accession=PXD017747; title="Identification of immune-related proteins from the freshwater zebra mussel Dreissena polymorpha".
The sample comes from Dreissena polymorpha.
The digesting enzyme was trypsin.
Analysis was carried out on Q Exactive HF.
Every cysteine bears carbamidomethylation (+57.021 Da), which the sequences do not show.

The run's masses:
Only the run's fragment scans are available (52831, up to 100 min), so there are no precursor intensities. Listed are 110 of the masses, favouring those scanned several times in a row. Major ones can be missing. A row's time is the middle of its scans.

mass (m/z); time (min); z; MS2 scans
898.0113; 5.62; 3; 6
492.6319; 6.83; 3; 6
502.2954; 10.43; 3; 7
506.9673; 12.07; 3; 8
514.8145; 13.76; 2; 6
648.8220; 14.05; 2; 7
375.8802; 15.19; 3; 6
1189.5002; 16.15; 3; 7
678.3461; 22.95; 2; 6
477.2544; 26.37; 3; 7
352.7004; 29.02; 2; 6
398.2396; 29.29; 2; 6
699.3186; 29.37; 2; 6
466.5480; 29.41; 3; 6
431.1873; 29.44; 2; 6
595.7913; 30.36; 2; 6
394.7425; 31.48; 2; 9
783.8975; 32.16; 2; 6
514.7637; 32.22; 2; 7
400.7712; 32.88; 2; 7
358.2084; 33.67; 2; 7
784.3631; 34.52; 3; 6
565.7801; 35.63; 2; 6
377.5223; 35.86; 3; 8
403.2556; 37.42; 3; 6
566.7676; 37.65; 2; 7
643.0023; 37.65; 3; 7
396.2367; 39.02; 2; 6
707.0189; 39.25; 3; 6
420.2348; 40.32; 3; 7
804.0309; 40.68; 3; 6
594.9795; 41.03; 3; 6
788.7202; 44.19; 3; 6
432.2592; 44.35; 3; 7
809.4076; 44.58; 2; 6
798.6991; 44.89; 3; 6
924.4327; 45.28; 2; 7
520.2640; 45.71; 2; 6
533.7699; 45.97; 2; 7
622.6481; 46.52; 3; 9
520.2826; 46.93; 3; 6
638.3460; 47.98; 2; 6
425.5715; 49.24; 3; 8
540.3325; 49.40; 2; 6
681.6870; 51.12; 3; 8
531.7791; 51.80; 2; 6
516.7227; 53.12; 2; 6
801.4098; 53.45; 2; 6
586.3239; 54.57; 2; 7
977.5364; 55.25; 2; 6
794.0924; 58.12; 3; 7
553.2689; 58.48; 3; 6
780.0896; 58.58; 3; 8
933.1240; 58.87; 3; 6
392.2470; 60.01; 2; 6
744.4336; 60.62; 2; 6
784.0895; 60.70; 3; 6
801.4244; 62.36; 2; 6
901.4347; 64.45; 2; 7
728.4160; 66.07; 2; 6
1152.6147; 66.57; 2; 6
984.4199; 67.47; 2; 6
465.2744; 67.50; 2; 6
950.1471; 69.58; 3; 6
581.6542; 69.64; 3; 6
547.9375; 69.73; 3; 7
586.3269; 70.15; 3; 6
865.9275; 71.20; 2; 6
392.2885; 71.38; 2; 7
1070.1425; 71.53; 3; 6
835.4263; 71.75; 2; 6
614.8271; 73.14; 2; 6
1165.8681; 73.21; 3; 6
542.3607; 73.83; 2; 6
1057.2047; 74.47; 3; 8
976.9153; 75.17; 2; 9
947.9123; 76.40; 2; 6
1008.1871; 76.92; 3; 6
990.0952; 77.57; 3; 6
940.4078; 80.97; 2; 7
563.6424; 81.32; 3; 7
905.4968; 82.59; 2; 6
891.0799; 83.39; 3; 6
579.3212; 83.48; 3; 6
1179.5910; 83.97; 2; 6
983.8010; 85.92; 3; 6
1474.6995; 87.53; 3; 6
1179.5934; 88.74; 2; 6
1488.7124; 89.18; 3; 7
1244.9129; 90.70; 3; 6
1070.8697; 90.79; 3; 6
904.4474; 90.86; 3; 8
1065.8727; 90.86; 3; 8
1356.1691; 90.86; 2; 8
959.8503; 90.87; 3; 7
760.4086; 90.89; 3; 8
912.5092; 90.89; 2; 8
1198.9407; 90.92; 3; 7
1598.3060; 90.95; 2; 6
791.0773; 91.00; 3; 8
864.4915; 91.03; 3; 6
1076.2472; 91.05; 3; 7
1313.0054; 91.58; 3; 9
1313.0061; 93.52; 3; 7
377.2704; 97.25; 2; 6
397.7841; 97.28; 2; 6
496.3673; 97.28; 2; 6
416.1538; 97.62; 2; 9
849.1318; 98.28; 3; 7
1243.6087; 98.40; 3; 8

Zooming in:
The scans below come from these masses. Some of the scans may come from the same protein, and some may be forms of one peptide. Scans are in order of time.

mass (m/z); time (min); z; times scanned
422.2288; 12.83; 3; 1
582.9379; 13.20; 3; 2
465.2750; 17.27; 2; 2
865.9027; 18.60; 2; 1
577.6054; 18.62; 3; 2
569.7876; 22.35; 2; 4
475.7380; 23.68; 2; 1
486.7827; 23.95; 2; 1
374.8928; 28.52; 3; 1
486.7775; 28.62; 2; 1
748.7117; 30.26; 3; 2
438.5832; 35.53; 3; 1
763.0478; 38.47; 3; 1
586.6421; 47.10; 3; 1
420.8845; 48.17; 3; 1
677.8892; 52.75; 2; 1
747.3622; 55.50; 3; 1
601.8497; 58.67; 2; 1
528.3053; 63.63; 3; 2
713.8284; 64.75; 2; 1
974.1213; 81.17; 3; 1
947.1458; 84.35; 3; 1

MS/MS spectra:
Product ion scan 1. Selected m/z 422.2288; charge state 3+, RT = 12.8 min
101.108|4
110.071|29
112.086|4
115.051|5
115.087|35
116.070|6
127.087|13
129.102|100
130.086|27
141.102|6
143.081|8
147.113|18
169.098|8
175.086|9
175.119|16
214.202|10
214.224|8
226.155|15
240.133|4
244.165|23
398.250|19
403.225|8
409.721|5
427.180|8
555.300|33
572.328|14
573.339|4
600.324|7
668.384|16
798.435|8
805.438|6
Assignments: no ion series assigned
Ranking: no peptide assigned

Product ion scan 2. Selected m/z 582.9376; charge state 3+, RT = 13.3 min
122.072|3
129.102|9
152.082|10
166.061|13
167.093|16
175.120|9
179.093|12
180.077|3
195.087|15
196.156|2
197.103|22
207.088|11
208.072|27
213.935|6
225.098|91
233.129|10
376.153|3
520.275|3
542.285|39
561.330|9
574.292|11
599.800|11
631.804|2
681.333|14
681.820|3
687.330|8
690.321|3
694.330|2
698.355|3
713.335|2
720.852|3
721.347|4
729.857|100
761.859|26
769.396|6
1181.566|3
Assignments: 175.120 y1, 197.103 a2, 207.088 b2-18, 225.098 b2, 376.153 internal PYD, 542.285 y10-64^2, 574.292 y10^2, 599.800 y11-64^2, 631.804 y11^2, 681.333 y12-64^2, 690.321 internal PYDTGR, 713.335 y12^2, 729.857 y13-64^2, 761.859 y13^2, 769.396 y7-64
Ranking:
1. SHPYDTGRAPM[Oxidation]QQSR (0.90)

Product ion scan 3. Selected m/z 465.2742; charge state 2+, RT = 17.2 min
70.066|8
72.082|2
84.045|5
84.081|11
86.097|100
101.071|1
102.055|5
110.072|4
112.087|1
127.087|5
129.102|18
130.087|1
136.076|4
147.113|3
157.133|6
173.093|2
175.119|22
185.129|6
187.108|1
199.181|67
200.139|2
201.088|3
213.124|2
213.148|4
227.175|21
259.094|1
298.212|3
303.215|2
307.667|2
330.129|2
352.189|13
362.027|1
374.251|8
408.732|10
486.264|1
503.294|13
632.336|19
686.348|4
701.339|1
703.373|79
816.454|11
Assignments: 84.045 E-18 immonium, 84.081 K-17 immonium, 86.097 L/I immonium, 102.055 E immonium, 112.087 R-17 immonium, 157.133 internal LA-28, 173.093 internal AE-28, 175.119 y1, 185.129 internal LA, 199.181 a2, 200.139 internal AK, 201.088 internal AE, 227.175 b2, 259.094 internal EE, 298.212 b3, 303.215 y2, 307.667 y5-18^2, 330.129 internal AEE, 352.189 y6^2, 374.251 y3, 408.732 y7^2, 486.264 y4-17, 503.294 y4, 632.336 y5, 686.348 y6-17, 703.373 y6, 816.454 y7
Ranking:
1. LLAEEAKR (0.99)

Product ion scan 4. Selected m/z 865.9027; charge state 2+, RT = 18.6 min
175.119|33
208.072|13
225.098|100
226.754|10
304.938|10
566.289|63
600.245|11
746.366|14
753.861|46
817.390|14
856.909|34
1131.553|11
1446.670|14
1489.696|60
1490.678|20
Relative to scan 2, this peptide measures about 16.00 Da lighter. The peaks in common include scan 2's b2 and y1. Moved by the same mass, divided by the ion's charge: that scan's y10^2 to 566.289, y13^2 to 753.861.
Assignments: 175.119 y1, 225.098 b2, 566.289 y10^2, 600.245 b5, 746.366 y6, 753.861 y13^2, 817.390 y7, 856.909 p-18^2, 1131.553 y10, 1489.696 y13-17
Ranking:
1. SHPYDTGRAPMQQSR (0.90)

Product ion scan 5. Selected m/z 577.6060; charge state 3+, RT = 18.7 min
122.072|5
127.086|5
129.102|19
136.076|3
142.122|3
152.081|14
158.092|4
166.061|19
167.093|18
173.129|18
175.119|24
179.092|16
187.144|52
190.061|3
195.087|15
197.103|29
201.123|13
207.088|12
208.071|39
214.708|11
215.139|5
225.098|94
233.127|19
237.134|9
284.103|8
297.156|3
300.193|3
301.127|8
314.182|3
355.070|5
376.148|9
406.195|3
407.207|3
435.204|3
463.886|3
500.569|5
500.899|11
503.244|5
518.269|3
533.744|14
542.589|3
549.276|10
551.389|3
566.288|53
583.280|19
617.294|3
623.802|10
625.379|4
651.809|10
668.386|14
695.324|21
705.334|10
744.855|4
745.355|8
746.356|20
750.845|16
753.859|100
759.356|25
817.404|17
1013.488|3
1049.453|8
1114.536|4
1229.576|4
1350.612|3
Same neutral mass as scan 4, at another charge and at about the same time. The peaks in common include scan 4's b2, y1, y6, y7, y10^2 and y13^2.
Assignments: 136.076 Y immonium, 158.092 y1-17, 175.119 y1, 197.103 a2, 207.088 b2-18, 225.098 b2, 376.148 internal PYD, 518.269 y4, 566.288 y10^2, 623.802 y11^2, 705.334 y12^2, 744.855 y13-18^2, 746.356 y6, 753.859 y13^2, 817.404 y7, 1013.488 y9-17, 1114.536 y10-17, 1229.576 y11-17
Ranking:
1. SHPYDTGRAPMQQSR (0.99)
Likely also present: SIVVHNPDGSK, charge 2, m/z 576.80; its peaks: 201.123 b2, 300.193 b3, 406.195 y4, 503.244 y5, 617.294 y6

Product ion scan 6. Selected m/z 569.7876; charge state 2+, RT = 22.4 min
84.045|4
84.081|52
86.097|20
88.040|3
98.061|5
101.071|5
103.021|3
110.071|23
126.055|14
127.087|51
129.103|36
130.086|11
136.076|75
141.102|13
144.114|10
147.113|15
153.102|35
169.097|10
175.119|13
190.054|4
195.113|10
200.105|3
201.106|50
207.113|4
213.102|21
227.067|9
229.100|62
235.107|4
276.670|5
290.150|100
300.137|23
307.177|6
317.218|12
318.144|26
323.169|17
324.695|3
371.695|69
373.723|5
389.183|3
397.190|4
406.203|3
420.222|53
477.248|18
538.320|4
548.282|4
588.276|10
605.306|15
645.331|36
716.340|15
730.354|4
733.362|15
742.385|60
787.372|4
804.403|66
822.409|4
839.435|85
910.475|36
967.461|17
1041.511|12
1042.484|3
Assignments: 84.045 Q-17 immonium, 101.071 Q immonium, 141.102 internal AP-28, 169.097 internal AP, 175.119 y1, 195.113 internal PP, 200.105 internal AQ, 201.106 a2, 229.100 b2, 300.137 b3, 323.169 y6^2, 371.695 y7^2, 397.190 b4, 420.222 y8^2, 548.282 y5, 645.331 y6, 742.385 y7, 822.409 y8-17, 839.435 y8, 910.475 y9, 1041.511 y10
Ranking:
1. PMAPPPSAQSR (0.99)

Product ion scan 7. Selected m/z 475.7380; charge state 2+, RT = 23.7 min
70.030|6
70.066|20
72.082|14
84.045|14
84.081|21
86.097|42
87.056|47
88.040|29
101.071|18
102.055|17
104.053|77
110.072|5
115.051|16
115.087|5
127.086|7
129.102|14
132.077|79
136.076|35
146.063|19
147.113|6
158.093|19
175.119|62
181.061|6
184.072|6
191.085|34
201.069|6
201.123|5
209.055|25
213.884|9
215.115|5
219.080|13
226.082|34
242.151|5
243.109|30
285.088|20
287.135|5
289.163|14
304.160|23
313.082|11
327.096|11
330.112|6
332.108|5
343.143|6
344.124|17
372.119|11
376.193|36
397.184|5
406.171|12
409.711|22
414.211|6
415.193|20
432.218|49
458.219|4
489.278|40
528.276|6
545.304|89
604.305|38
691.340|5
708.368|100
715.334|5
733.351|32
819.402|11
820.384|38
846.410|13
Assignments: 84.045 E-18 immonium, 86.097 L/I immonium, 87.056 a1, 101.071 Q immonium, 102.055 E immonium, 136.076 Y immonium, 158.093 y1-17, 175.119 y1, 215.115 a2, 226.082 b2-17, 242.151 internal LQ, 243.109 b2, 287.135 y2-17, 304.160 y2, 406.171 b3, 409.711 y6-18^2, 414.211 y3-18, 415.193 y3-17, 432.218 y3, 528.276 y4-17, 545.304 y4, 691.340 y5-17, 708.368 y5, 819.402 y6-17
Ranking:
1. NQYLQER (0.99)
Likely also present: MSEDLSGGR, charge 2, m/z 476.21; its peaks: 219.080 b2, 289.163 y3, 376.193 y4, 489.278 y5, 604.305 y6, 733.351 y7, 820.384 y8

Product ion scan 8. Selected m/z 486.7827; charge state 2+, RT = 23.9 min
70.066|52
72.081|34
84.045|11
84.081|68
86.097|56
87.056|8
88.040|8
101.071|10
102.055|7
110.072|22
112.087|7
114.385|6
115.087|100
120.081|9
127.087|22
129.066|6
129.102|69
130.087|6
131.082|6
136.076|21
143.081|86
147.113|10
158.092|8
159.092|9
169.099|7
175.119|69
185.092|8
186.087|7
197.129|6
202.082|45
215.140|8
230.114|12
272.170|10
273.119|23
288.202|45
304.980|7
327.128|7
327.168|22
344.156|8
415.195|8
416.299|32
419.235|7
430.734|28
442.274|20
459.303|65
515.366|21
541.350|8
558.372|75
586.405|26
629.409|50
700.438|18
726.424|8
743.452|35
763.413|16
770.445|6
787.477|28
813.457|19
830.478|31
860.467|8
Assignments: 72.081 V immonium, 86.097 L/I immonium, 87.056 N immonium, 112.087 R-17 immonium, 115.087 a2, 143.081 b2, 158.092 y1-17, 175.119 y1, 186.087 internal NA, 202.082 internal SN, 230.114 b3, 273.119 internal ASN, 288.202 y2, 327.128 b4-17, 344.156 b4, 415.195 b5, 442.274 y3-17, 459.303 y3, 541.350 y4-17, 558.372 y4, 629.409 y5, 726.424 y6-17, 743.452 y6, 813.457 y7-17, 830.478 y7
Ranking:
1. AASNAVK[Carbamyl]IR (0.90)

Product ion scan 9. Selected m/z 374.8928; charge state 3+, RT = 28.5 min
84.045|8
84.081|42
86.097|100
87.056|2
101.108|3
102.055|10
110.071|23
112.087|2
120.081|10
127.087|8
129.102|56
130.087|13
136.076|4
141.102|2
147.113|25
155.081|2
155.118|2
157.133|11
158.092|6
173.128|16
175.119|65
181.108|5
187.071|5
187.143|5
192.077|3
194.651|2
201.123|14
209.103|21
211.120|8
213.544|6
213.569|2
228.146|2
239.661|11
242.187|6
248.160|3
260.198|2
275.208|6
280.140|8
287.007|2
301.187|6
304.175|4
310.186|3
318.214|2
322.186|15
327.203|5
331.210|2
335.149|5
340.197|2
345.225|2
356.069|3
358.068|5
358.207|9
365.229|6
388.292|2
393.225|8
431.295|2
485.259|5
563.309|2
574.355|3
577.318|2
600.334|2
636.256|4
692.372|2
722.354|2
Assignments: 84.045 E-18 immonium, 84.081 K-17 immonium, 86.097 L/I immonium, 101.108 K immonium, 102.055 E immonium, 110.071 H immonium, 129.102 y1-18, 130.087 y1-17, 147.113 y1, 157.133 a2, 280.140 internal AHA, 301.187 y2-17, 304.175 b3-18, 318.214 y2, 322.186 b3, 365.229 a4, 393.225 b4, 431.295 y3, 600.334 y5-17, 692.372 b7
Ranking:
1. LAHAIGEIK[Carbamyl]K (0.90)

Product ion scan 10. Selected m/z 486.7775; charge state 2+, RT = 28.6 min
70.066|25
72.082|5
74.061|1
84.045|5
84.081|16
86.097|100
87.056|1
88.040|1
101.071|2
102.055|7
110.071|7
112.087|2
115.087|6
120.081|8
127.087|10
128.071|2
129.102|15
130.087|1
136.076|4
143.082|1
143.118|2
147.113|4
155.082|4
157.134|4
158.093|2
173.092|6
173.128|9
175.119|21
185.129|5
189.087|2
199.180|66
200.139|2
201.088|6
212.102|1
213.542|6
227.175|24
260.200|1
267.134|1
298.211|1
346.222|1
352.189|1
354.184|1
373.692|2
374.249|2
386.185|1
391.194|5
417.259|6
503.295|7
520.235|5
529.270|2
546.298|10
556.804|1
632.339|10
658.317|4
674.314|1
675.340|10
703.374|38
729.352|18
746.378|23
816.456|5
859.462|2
Relative to scan 3, the neutral mass is about 43.01 Da heavier. The peaks in common include that scan's b2, b3 and y1. Moved by the same mass: that scan's y2 to 346.222, y3 to 417.259, y4 to 546.298, y5 to 675.340, y6 to 746.378.
Assignments: 84.045 E-18 immonium, 86.097 L/I immonium, 102.055 E immonium, 112.087 R-17 immonium, 157.134 internal LA-28, 158.093 y1-17, 173.092 internal AE-28, 175.119 y1, 185.129 internal LA, 199.180 a2, 201.088 internal AE, 227.175 b2, 298.211 b3, 346.222 y2, 373.692 y6^2, 417.259 y3, 529.270 y4-17, 546.298 y4, 658.317 y5-17, 675.340 y5, 729.352 y6-17, 746.378 y6, 859.462 y7
Ranking:
1. LLAEEAK[Carbamyl]R (0.90)

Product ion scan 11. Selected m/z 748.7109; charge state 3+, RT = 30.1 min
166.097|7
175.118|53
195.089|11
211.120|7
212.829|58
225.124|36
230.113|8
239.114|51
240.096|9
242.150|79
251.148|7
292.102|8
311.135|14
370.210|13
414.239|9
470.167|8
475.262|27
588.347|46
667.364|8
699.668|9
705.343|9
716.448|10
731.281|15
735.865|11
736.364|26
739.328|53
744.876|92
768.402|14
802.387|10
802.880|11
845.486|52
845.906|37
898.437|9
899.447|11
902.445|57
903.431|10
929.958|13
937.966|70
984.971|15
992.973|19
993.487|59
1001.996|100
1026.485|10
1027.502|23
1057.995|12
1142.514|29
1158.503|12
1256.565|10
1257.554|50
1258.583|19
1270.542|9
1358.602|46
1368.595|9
Assignments: 175.118 y1, 225.124 b2-17, 230.113 internal TQ, 242.150 b2, 370.210 b3, 414.239 y7-18^2, 475.262 y4, 588.347 y5, 716.448 y6, 735.865 y12-18^2, 736.364 y12-17^2, 744.876 y12^2, 802.387 y13^2, 845.486 y7, 845.906 y14^2, 902.445 y15^2, 937.966 y16^2, 993.487 y17-17^2, 1001.996 y17^2
Ranking:
1. LQQALSDQRDEDEKITQAR (0.99)

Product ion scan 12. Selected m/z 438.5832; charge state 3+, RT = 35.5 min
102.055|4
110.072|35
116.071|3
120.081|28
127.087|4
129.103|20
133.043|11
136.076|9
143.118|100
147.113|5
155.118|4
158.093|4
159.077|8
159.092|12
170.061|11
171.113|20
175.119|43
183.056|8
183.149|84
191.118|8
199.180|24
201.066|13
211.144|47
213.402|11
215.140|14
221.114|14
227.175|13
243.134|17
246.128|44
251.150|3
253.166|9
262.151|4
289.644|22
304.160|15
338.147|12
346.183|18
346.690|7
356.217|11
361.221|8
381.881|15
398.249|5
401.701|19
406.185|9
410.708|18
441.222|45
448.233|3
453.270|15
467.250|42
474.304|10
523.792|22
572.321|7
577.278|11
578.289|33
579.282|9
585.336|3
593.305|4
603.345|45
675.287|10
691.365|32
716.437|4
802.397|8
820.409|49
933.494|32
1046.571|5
Assignments: 102.055 E immonium, 110.072 H immonium, 143.118 a2, 158.093 y1-17, 171.113 b2, 175.119 y1, 183.149 internal PL-28, 199.180 internal LI-28, 211.144 internal PL, 215.140 internal IE-28, 221.114 y3^2, 227.175 internal LI, 243.134 internal IE, 251.150 internal LH, 289.644 y4^2, 304.160 y2, 346.183 y5^2, 356.217 internal LIE, 381.881 y9^3, 401.701 y6-18^2, 410.708 y6^2, 441.222 y3, 453.270 internal PLIE, 467.250 y7^2, 523.792 y8^2, 572.321 y9^2, 691.365 y5, 802.397 y6-18, 820.409 y6, 933.494 y7, 1046.571 y8
Ranking:
1. AVPLIELHHER (0.99)

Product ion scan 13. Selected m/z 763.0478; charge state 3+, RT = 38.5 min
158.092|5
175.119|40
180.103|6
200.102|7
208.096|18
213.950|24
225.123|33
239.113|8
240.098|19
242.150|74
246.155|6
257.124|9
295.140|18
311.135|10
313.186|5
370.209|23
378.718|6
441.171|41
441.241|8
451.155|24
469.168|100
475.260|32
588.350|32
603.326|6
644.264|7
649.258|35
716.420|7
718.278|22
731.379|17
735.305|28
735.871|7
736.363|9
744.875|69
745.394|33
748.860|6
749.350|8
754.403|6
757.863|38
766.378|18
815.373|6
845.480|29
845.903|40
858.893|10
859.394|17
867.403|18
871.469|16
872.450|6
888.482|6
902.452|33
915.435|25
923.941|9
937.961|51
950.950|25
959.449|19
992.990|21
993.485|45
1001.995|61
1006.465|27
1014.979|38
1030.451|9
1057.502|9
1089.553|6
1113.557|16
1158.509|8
Assignments: no ion series assigned
Ranking: unassigned

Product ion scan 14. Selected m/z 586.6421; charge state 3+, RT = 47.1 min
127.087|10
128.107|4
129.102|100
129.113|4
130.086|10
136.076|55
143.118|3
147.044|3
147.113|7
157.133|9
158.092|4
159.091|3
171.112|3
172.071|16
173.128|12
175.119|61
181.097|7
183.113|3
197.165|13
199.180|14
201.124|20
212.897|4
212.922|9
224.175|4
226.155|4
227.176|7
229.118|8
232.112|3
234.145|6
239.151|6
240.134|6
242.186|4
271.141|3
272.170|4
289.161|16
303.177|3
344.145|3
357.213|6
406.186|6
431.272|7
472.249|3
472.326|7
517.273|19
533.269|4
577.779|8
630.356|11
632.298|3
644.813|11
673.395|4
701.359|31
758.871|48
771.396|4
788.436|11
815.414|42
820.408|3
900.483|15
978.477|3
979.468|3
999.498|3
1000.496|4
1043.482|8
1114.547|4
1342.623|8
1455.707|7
Assignments: 129.113 R immonium, 158.092 y1-17, 175.119 y1, 224.175 b2-18, 242.186 b2, 344.145 internal DID, 357.213 b3, 517.273 y4, 632.298 y5, 644.813 y11^2, 701.359 y12^2, 758.871 y13^2, 815.414 y14^2, 1043.482 y9-17
Ranking:
1. KLDIDLSNARDNLDR (0.99)

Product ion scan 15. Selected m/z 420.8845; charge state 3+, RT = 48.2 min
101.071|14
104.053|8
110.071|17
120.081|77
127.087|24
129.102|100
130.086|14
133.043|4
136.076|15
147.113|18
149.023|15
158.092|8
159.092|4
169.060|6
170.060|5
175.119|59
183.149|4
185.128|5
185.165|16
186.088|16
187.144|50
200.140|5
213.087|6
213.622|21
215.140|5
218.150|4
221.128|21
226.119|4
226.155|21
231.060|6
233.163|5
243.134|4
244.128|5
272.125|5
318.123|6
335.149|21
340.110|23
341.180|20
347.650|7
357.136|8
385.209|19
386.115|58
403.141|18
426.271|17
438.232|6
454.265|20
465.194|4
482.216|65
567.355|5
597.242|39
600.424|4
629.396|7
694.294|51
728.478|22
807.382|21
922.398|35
Assignments: 120.081 F immonium, 133.043 C(cam) immonium, 158.092 y1-17, 175.119 y1, 183.149 a2, 318.123 y2-17, 335.149 y2, 341.180 internal PKD, 347.650 y5^2, 426.271 a4, 454.265 b4, 465.194 y3-17, 482.216 y3, 567.355 b5, 597.242 y4, 694.294 y5, 807.382 y6, 922.398 y7
Ranking:
1. LPKDLPDFCR (0.99)

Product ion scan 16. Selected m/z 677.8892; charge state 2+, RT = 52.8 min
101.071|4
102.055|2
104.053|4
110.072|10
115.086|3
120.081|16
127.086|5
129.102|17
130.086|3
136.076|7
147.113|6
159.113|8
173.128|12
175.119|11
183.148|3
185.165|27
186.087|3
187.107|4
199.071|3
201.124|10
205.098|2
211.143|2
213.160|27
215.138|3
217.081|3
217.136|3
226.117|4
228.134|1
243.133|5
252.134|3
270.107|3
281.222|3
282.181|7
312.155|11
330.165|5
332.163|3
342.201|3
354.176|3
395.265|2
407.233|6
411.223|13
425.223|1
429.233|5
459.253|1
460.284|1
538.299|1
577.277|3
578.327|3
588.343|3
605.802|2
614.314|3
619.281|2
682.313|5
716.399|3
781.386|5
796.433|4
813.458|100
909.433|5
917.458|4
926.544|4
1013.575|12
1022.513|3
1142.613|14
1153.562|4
Assignments: 101.071 Q immonium, 102.055 E immonium, 175.119 y1, 183.148 internal IP-28, 185.165 a2, 199.071 internal ES-18, 211.143 internal IP, 213.160 b2, 215.138 internal LT, 217.081 internal ES, 226.117 internal PQ, 243.133 internal LE, 312.155 internal LES-18, 330.165 internal LES, 342.201 b3, 354.176 internal PQQ, 407.233 y7^2, 411.223 b4-18, 429.233 b4, 460.284 y4, 538.299 internal PQQAL, 588.343 y5, 716.399 y6, 796.433 y7-17, 813.458 y7, 926.544 y8, 1013.575 y9, 1142.613 y10
Ranking:
1. VLESIPQQALTR (0.99)
Likely also present: TVMLQVGESAYR, charge 2, m/z 677.35; its peaks: 201.124 b2, 332.163 b3, 682.313 y6, 781.386 y7, 1153.562 y10

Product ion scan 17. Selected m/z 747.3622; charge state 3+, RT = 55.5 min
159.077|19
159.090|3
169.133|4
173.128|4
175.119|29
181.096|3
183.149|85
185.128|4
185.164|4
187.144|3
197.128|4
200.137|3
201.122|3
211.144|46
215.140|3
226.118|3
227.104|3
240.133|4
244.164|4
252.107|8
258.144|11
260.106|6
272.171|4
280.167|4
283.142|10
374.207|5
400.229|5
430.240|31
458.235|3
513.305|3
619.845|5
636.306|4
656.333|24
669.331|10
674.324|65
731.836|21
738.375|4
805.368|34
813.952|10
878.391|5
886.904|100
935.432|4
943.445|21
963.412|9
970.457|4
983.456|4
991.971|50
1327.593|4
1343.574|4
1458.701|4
Assignments: 159.077 b2, 169.133 internal VP-28, 175.119 y1, 183.149 internal PI-28, 197.128 internal VP, 211.144 internal PI, 227.104 internal PE, 240.133 b3-18, 258.144 b3, 374.207 internal PIY, 430.240 y4, 636.306 internal PIYFD, 656.333 y6, 674.324 y12^2, 731.836 y13^2, 805.368 y14^2, 878.391 y15-17^2, 886.904 y15^2, 943.445 y16^2, 983.456 y17-17^2, 991.971 y17^2
Ranking:
1. TGVPIYFDSNGNYRPEGPTR (0.99)

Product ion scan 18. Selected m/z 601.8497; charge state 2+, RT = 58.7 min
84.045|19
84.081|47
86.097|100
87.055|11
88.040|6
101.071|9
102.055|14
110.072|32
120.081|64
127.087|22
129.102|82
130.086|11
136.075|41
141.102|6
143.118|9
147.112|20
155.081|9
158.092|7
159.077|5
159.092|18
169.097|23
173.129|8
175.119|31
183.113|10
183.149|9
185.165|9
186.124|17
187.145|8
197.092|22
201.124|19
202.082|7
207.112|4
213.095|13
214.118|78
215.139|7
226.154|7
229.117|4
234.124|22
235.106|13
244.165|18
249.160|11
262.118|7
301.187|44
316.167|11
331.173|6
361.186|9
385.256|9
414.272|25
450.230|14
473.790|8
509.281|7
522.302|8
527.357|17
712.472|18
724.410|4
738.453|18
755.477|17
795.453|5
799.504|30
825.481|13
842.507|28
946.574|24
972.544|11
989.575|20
Assignments: 84.081 K-17 immonium, 86.097 L/I immonium, 87.055 N immonium, 120.081 F immonium, 127.087 internal GP-28, 129.102 y1-18, 130.086 y1-17, 147.112 y1, 155.081 internal GP, 186.124 a2, 197.092 b2-17, 207.112 internal FS-28, 214.118 b2, 226.154 y2-18, 234.124 internal NF-28, 235.106 internal FS, 244.165 y2, 262.118 internal NF, 301.187 y3, 361.186 b3, 414.272 y4, 527.357 y5, 738.453 y7-17, 755.477 y7, 825.481 y8-17, 842.507 y8, 972.544 y9-17, 989.575 y9
Ranking:
1. VNFSGK[Carbamyl]LLGPK (0.90)

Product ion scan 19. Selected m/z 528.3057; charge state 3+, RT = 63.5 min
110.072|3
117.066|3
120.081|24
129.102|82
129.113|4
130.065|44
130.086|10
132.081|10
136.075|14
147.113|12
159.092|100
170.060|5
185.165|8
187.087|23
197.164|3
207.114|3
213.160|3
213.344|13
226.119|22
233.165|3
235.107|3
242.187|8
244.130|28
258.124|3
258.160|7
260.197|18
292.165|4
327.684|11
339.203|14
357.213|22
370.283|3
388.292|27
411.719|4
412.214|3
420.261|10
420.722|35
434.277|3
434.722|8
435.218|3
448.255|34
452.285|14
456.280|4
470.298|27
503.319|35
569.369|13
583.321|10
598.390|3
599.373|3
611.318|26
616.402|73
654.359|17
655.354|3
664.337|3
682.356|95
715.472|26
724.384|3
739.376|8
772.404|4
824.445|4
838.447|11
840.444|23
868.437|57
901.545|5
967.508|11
Assignments: no ion series assigned
Ranking: not identified

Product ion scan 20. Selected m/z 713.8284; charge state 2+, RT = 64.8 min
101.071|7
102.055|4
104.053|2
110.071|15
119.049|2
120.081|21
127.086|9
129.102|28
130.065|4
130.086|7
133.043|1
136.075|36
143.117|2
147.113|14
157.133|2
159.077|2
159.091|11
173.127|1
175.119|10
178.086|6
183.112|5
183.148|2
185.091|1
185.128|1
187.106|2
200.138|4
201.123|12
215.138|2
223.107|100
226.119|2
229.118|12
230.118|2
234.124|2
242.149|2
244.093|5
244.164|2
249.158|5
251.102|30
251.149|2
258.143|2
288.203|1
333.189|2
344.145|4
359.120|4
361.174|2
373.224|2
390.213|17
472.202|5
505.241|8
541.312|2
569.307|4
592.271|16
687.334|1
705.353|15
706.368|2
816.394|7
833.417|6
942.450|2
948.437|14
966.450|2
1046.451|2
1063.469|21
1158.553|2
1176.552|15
Assignments: 101.071 Q immonium, 129.102 y1-18, 130.086 y1-17, 136.075 Y immonium, 147.113 y1, 159.091 W immonium, 173.127 internal LS-28, 183.112 internal LS-18, 201.123 internal LS, 223.107 a2, 229.118 internal LD, 242.149 internal QL, 244.093 internal DQ, 251.102 b2, 333.189 y2, 344.145 internal LDD, 359.120 internal DDQ, 390.213 y3, 472.202 internal LDDQ, 505.241 y4, 592.271 y5, 705.353 y6, 816.394 y7-17, 833.417 y7, 948.437 y8, 1046.451 y9-17, 1063.469 y9, 1158.553 y10-18, 1176.552 y10
Ranking:
1. SYLDDQLSDGWK (0.99)

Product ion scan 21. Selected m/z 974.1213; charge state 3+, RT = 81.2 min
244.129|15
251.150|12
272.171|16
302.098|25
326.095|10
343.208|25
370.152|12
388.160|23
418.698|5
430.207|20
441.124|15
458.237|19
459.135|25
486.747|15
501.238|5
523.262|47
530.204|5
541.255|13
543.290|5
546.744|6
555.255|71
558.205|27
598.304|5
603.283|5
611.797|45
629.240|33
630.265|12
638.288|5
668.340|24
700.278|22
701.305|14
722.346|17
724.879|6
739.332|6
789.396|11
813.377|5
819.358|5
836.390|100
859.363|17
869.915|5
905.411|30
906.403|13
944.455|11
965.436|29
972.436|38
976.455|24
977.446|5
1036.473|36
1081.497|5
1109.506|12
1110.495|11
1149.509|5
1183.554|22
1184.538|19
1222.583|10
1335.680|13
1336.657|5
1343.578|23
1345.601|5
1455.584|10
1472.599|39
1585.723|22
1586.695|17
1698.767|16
Assignments: 251.150 internal HL, 370.152 b3-18, 388.160 b3, 418.698 y7^2, 501.238 b4, 523.262 y4, 546.744 b9-17^2, 555.255 b9^2, 603.283 b10-17^2, 611.797 b10^2, 638.288 y5, 668.340 b11^2, 724.879 b12^2, 739.332 y6, 789.396 b13^2, 819.358 y7-17, 836.390 y7, 859.363 b7, 965.436 y8, 972.436 b8, 1036.473 y9, 1109.506 b9, 1183.554 y10, 1222.583 b10, 1335.680 b11, 1343.578 y11, 1455.584 y12-17, 1472.599 y12, 1585.723 y13, 1698.767 y14
Ranking:
1. YSHLNDELHLLIECFAEPTDAYNR (0.99)

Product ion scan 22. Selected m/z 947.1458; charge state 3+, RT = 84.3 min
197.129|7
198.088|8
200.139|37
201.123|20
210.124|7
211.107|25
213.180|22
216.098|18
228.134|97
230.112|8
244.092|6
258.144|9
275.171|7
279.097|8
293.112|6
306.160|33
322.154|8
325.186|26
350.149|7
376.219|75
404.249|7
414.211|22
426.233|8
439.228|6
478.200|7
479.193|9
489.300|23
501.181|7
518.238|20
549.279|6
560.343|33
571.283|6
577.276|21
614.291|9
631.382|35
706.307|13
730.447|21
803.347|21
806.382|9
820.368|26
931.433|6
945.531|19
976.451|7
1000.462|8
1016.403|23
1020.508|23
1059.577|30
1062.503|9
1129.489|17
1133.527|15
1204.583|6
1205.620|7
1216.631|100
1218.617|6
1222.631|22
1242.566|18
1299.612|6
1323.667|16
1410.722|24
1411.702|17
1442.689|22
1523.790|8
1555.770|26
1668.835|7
Assignments: 200.139 a2, 210.124 b2-18, 211.107 b2-17, 228.134 b2, 306.160 y2, 518.238 y4, 1016.403 y8, 1020.508 y18^2, 1129.489 y9, 1242.566 y10, 1442.689 y12, 1555.770 y13, 1668.835 y14
Ranking:
1. QVINNACATQAILSILLNCSHPDMR (0.90)

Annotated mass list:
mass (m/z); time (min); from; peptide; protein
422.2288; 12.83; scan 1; unlabelled; -
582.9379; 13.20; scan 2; SHPYDTGRAPM[Oxidation]QQSR; K Homology domain-containing protein (A0A9D4BAU4)
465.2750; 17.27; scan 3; LLAEEAKR; K Homology domain-containing protein (A0A9D4BAU4)
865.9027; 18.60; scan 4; SHPYDTGRAPMQQSR; K Homology domain-containing protein (A0A9D4BAU4)
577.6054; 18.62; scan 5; SHPYDTGRAPMQQSR; K Homology domain-containing protein (A0A9D4BAU4)
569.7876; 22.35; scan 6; PMAPPPSAQSR; K Homology domain-containing protein (A0A9D4BAU4)
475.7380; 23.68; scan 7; NQYLQER; MICOS complex subunit MIC60 (A0A9D4EQH3)
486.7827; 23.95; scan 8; AASNAVK[Carbamyl]IR; K Homology domain-containing protein (A0A9D4BAU4)
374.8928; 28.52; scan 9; LAHAIGEIK[Carbamyl]K; K Homology domain-containing protein (A0A9D4BAU4)
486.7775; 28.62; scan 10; LLAEEAK[Carbamyl]R; K Homology domain-containing protein (A0A9D4BAU4)
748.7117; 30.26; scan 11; LQQALSDQRDEDEKITQAR; MICOS complex subunit MIC60 (A0A9D4EQH3)
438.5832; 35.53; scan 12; AVPLIELHHER; K Homology domain-containing protein (A0A9D4BAU4)
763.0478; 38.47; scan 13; unlabelled; -
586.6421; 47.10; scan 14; KLDIDLSNARDNLDR; MICOS complex subunit MIC60 (A0A9D4EQH3)
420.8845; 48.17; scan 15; LPKDLPDFCR; DJ-1/PfpI domain-containing protein (A0A9D4DUK1)
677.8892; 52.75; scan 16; VLESIPQQALTR; a variant or close relative of MICOS complex subunit MIC60 (A0A9D4EQH3)
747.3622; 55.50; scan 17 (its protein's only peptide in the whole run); TGVPIYFDSNGNYRPEGPTR; Uncharacterized protein (A0A9D4BU41) (rests on one peptide)
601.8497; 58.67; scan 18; VNFSGK[Carbamyl]LLGPK; K Homology domain-containing protein (A0A9D4BAU4)
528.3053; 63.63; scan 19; unlabelled; -
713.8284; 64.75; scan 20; SYLDDQLSDGWK; MICOS complex subunit MIC60 (A0A9D4EQH3)
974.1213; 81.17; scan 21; YSHLNDELHLLIECFAEPTDAYNR; K Homology domain-containing protein (A0A9D4BAU4)
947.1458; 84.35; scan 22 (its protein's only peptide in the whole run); QVINNACATQAILSILLNCSHPDMR; Ubiquitin carboxyl-terminal hydrolase (A0A9D4J7G5) (rests on one peptide)

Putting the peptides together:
- Scans 2, 3, 4, 5, 6, 8, 9, 10, 12, 18 and 21: 8 peptides of K Homology domain-containing protein (DPMN_083149, A0A9D4BAU4). These scans cover residues 37-44, 53-72, 81-91, 130-163, 326-336 and 461-475 of its 626 residues.
- Scans 7, 11, 14, 16 and 20: 5 peptides of MICOS complex subunit MIC60 (DPMN_163049, A0A9D4EQH3) or of its close relatives.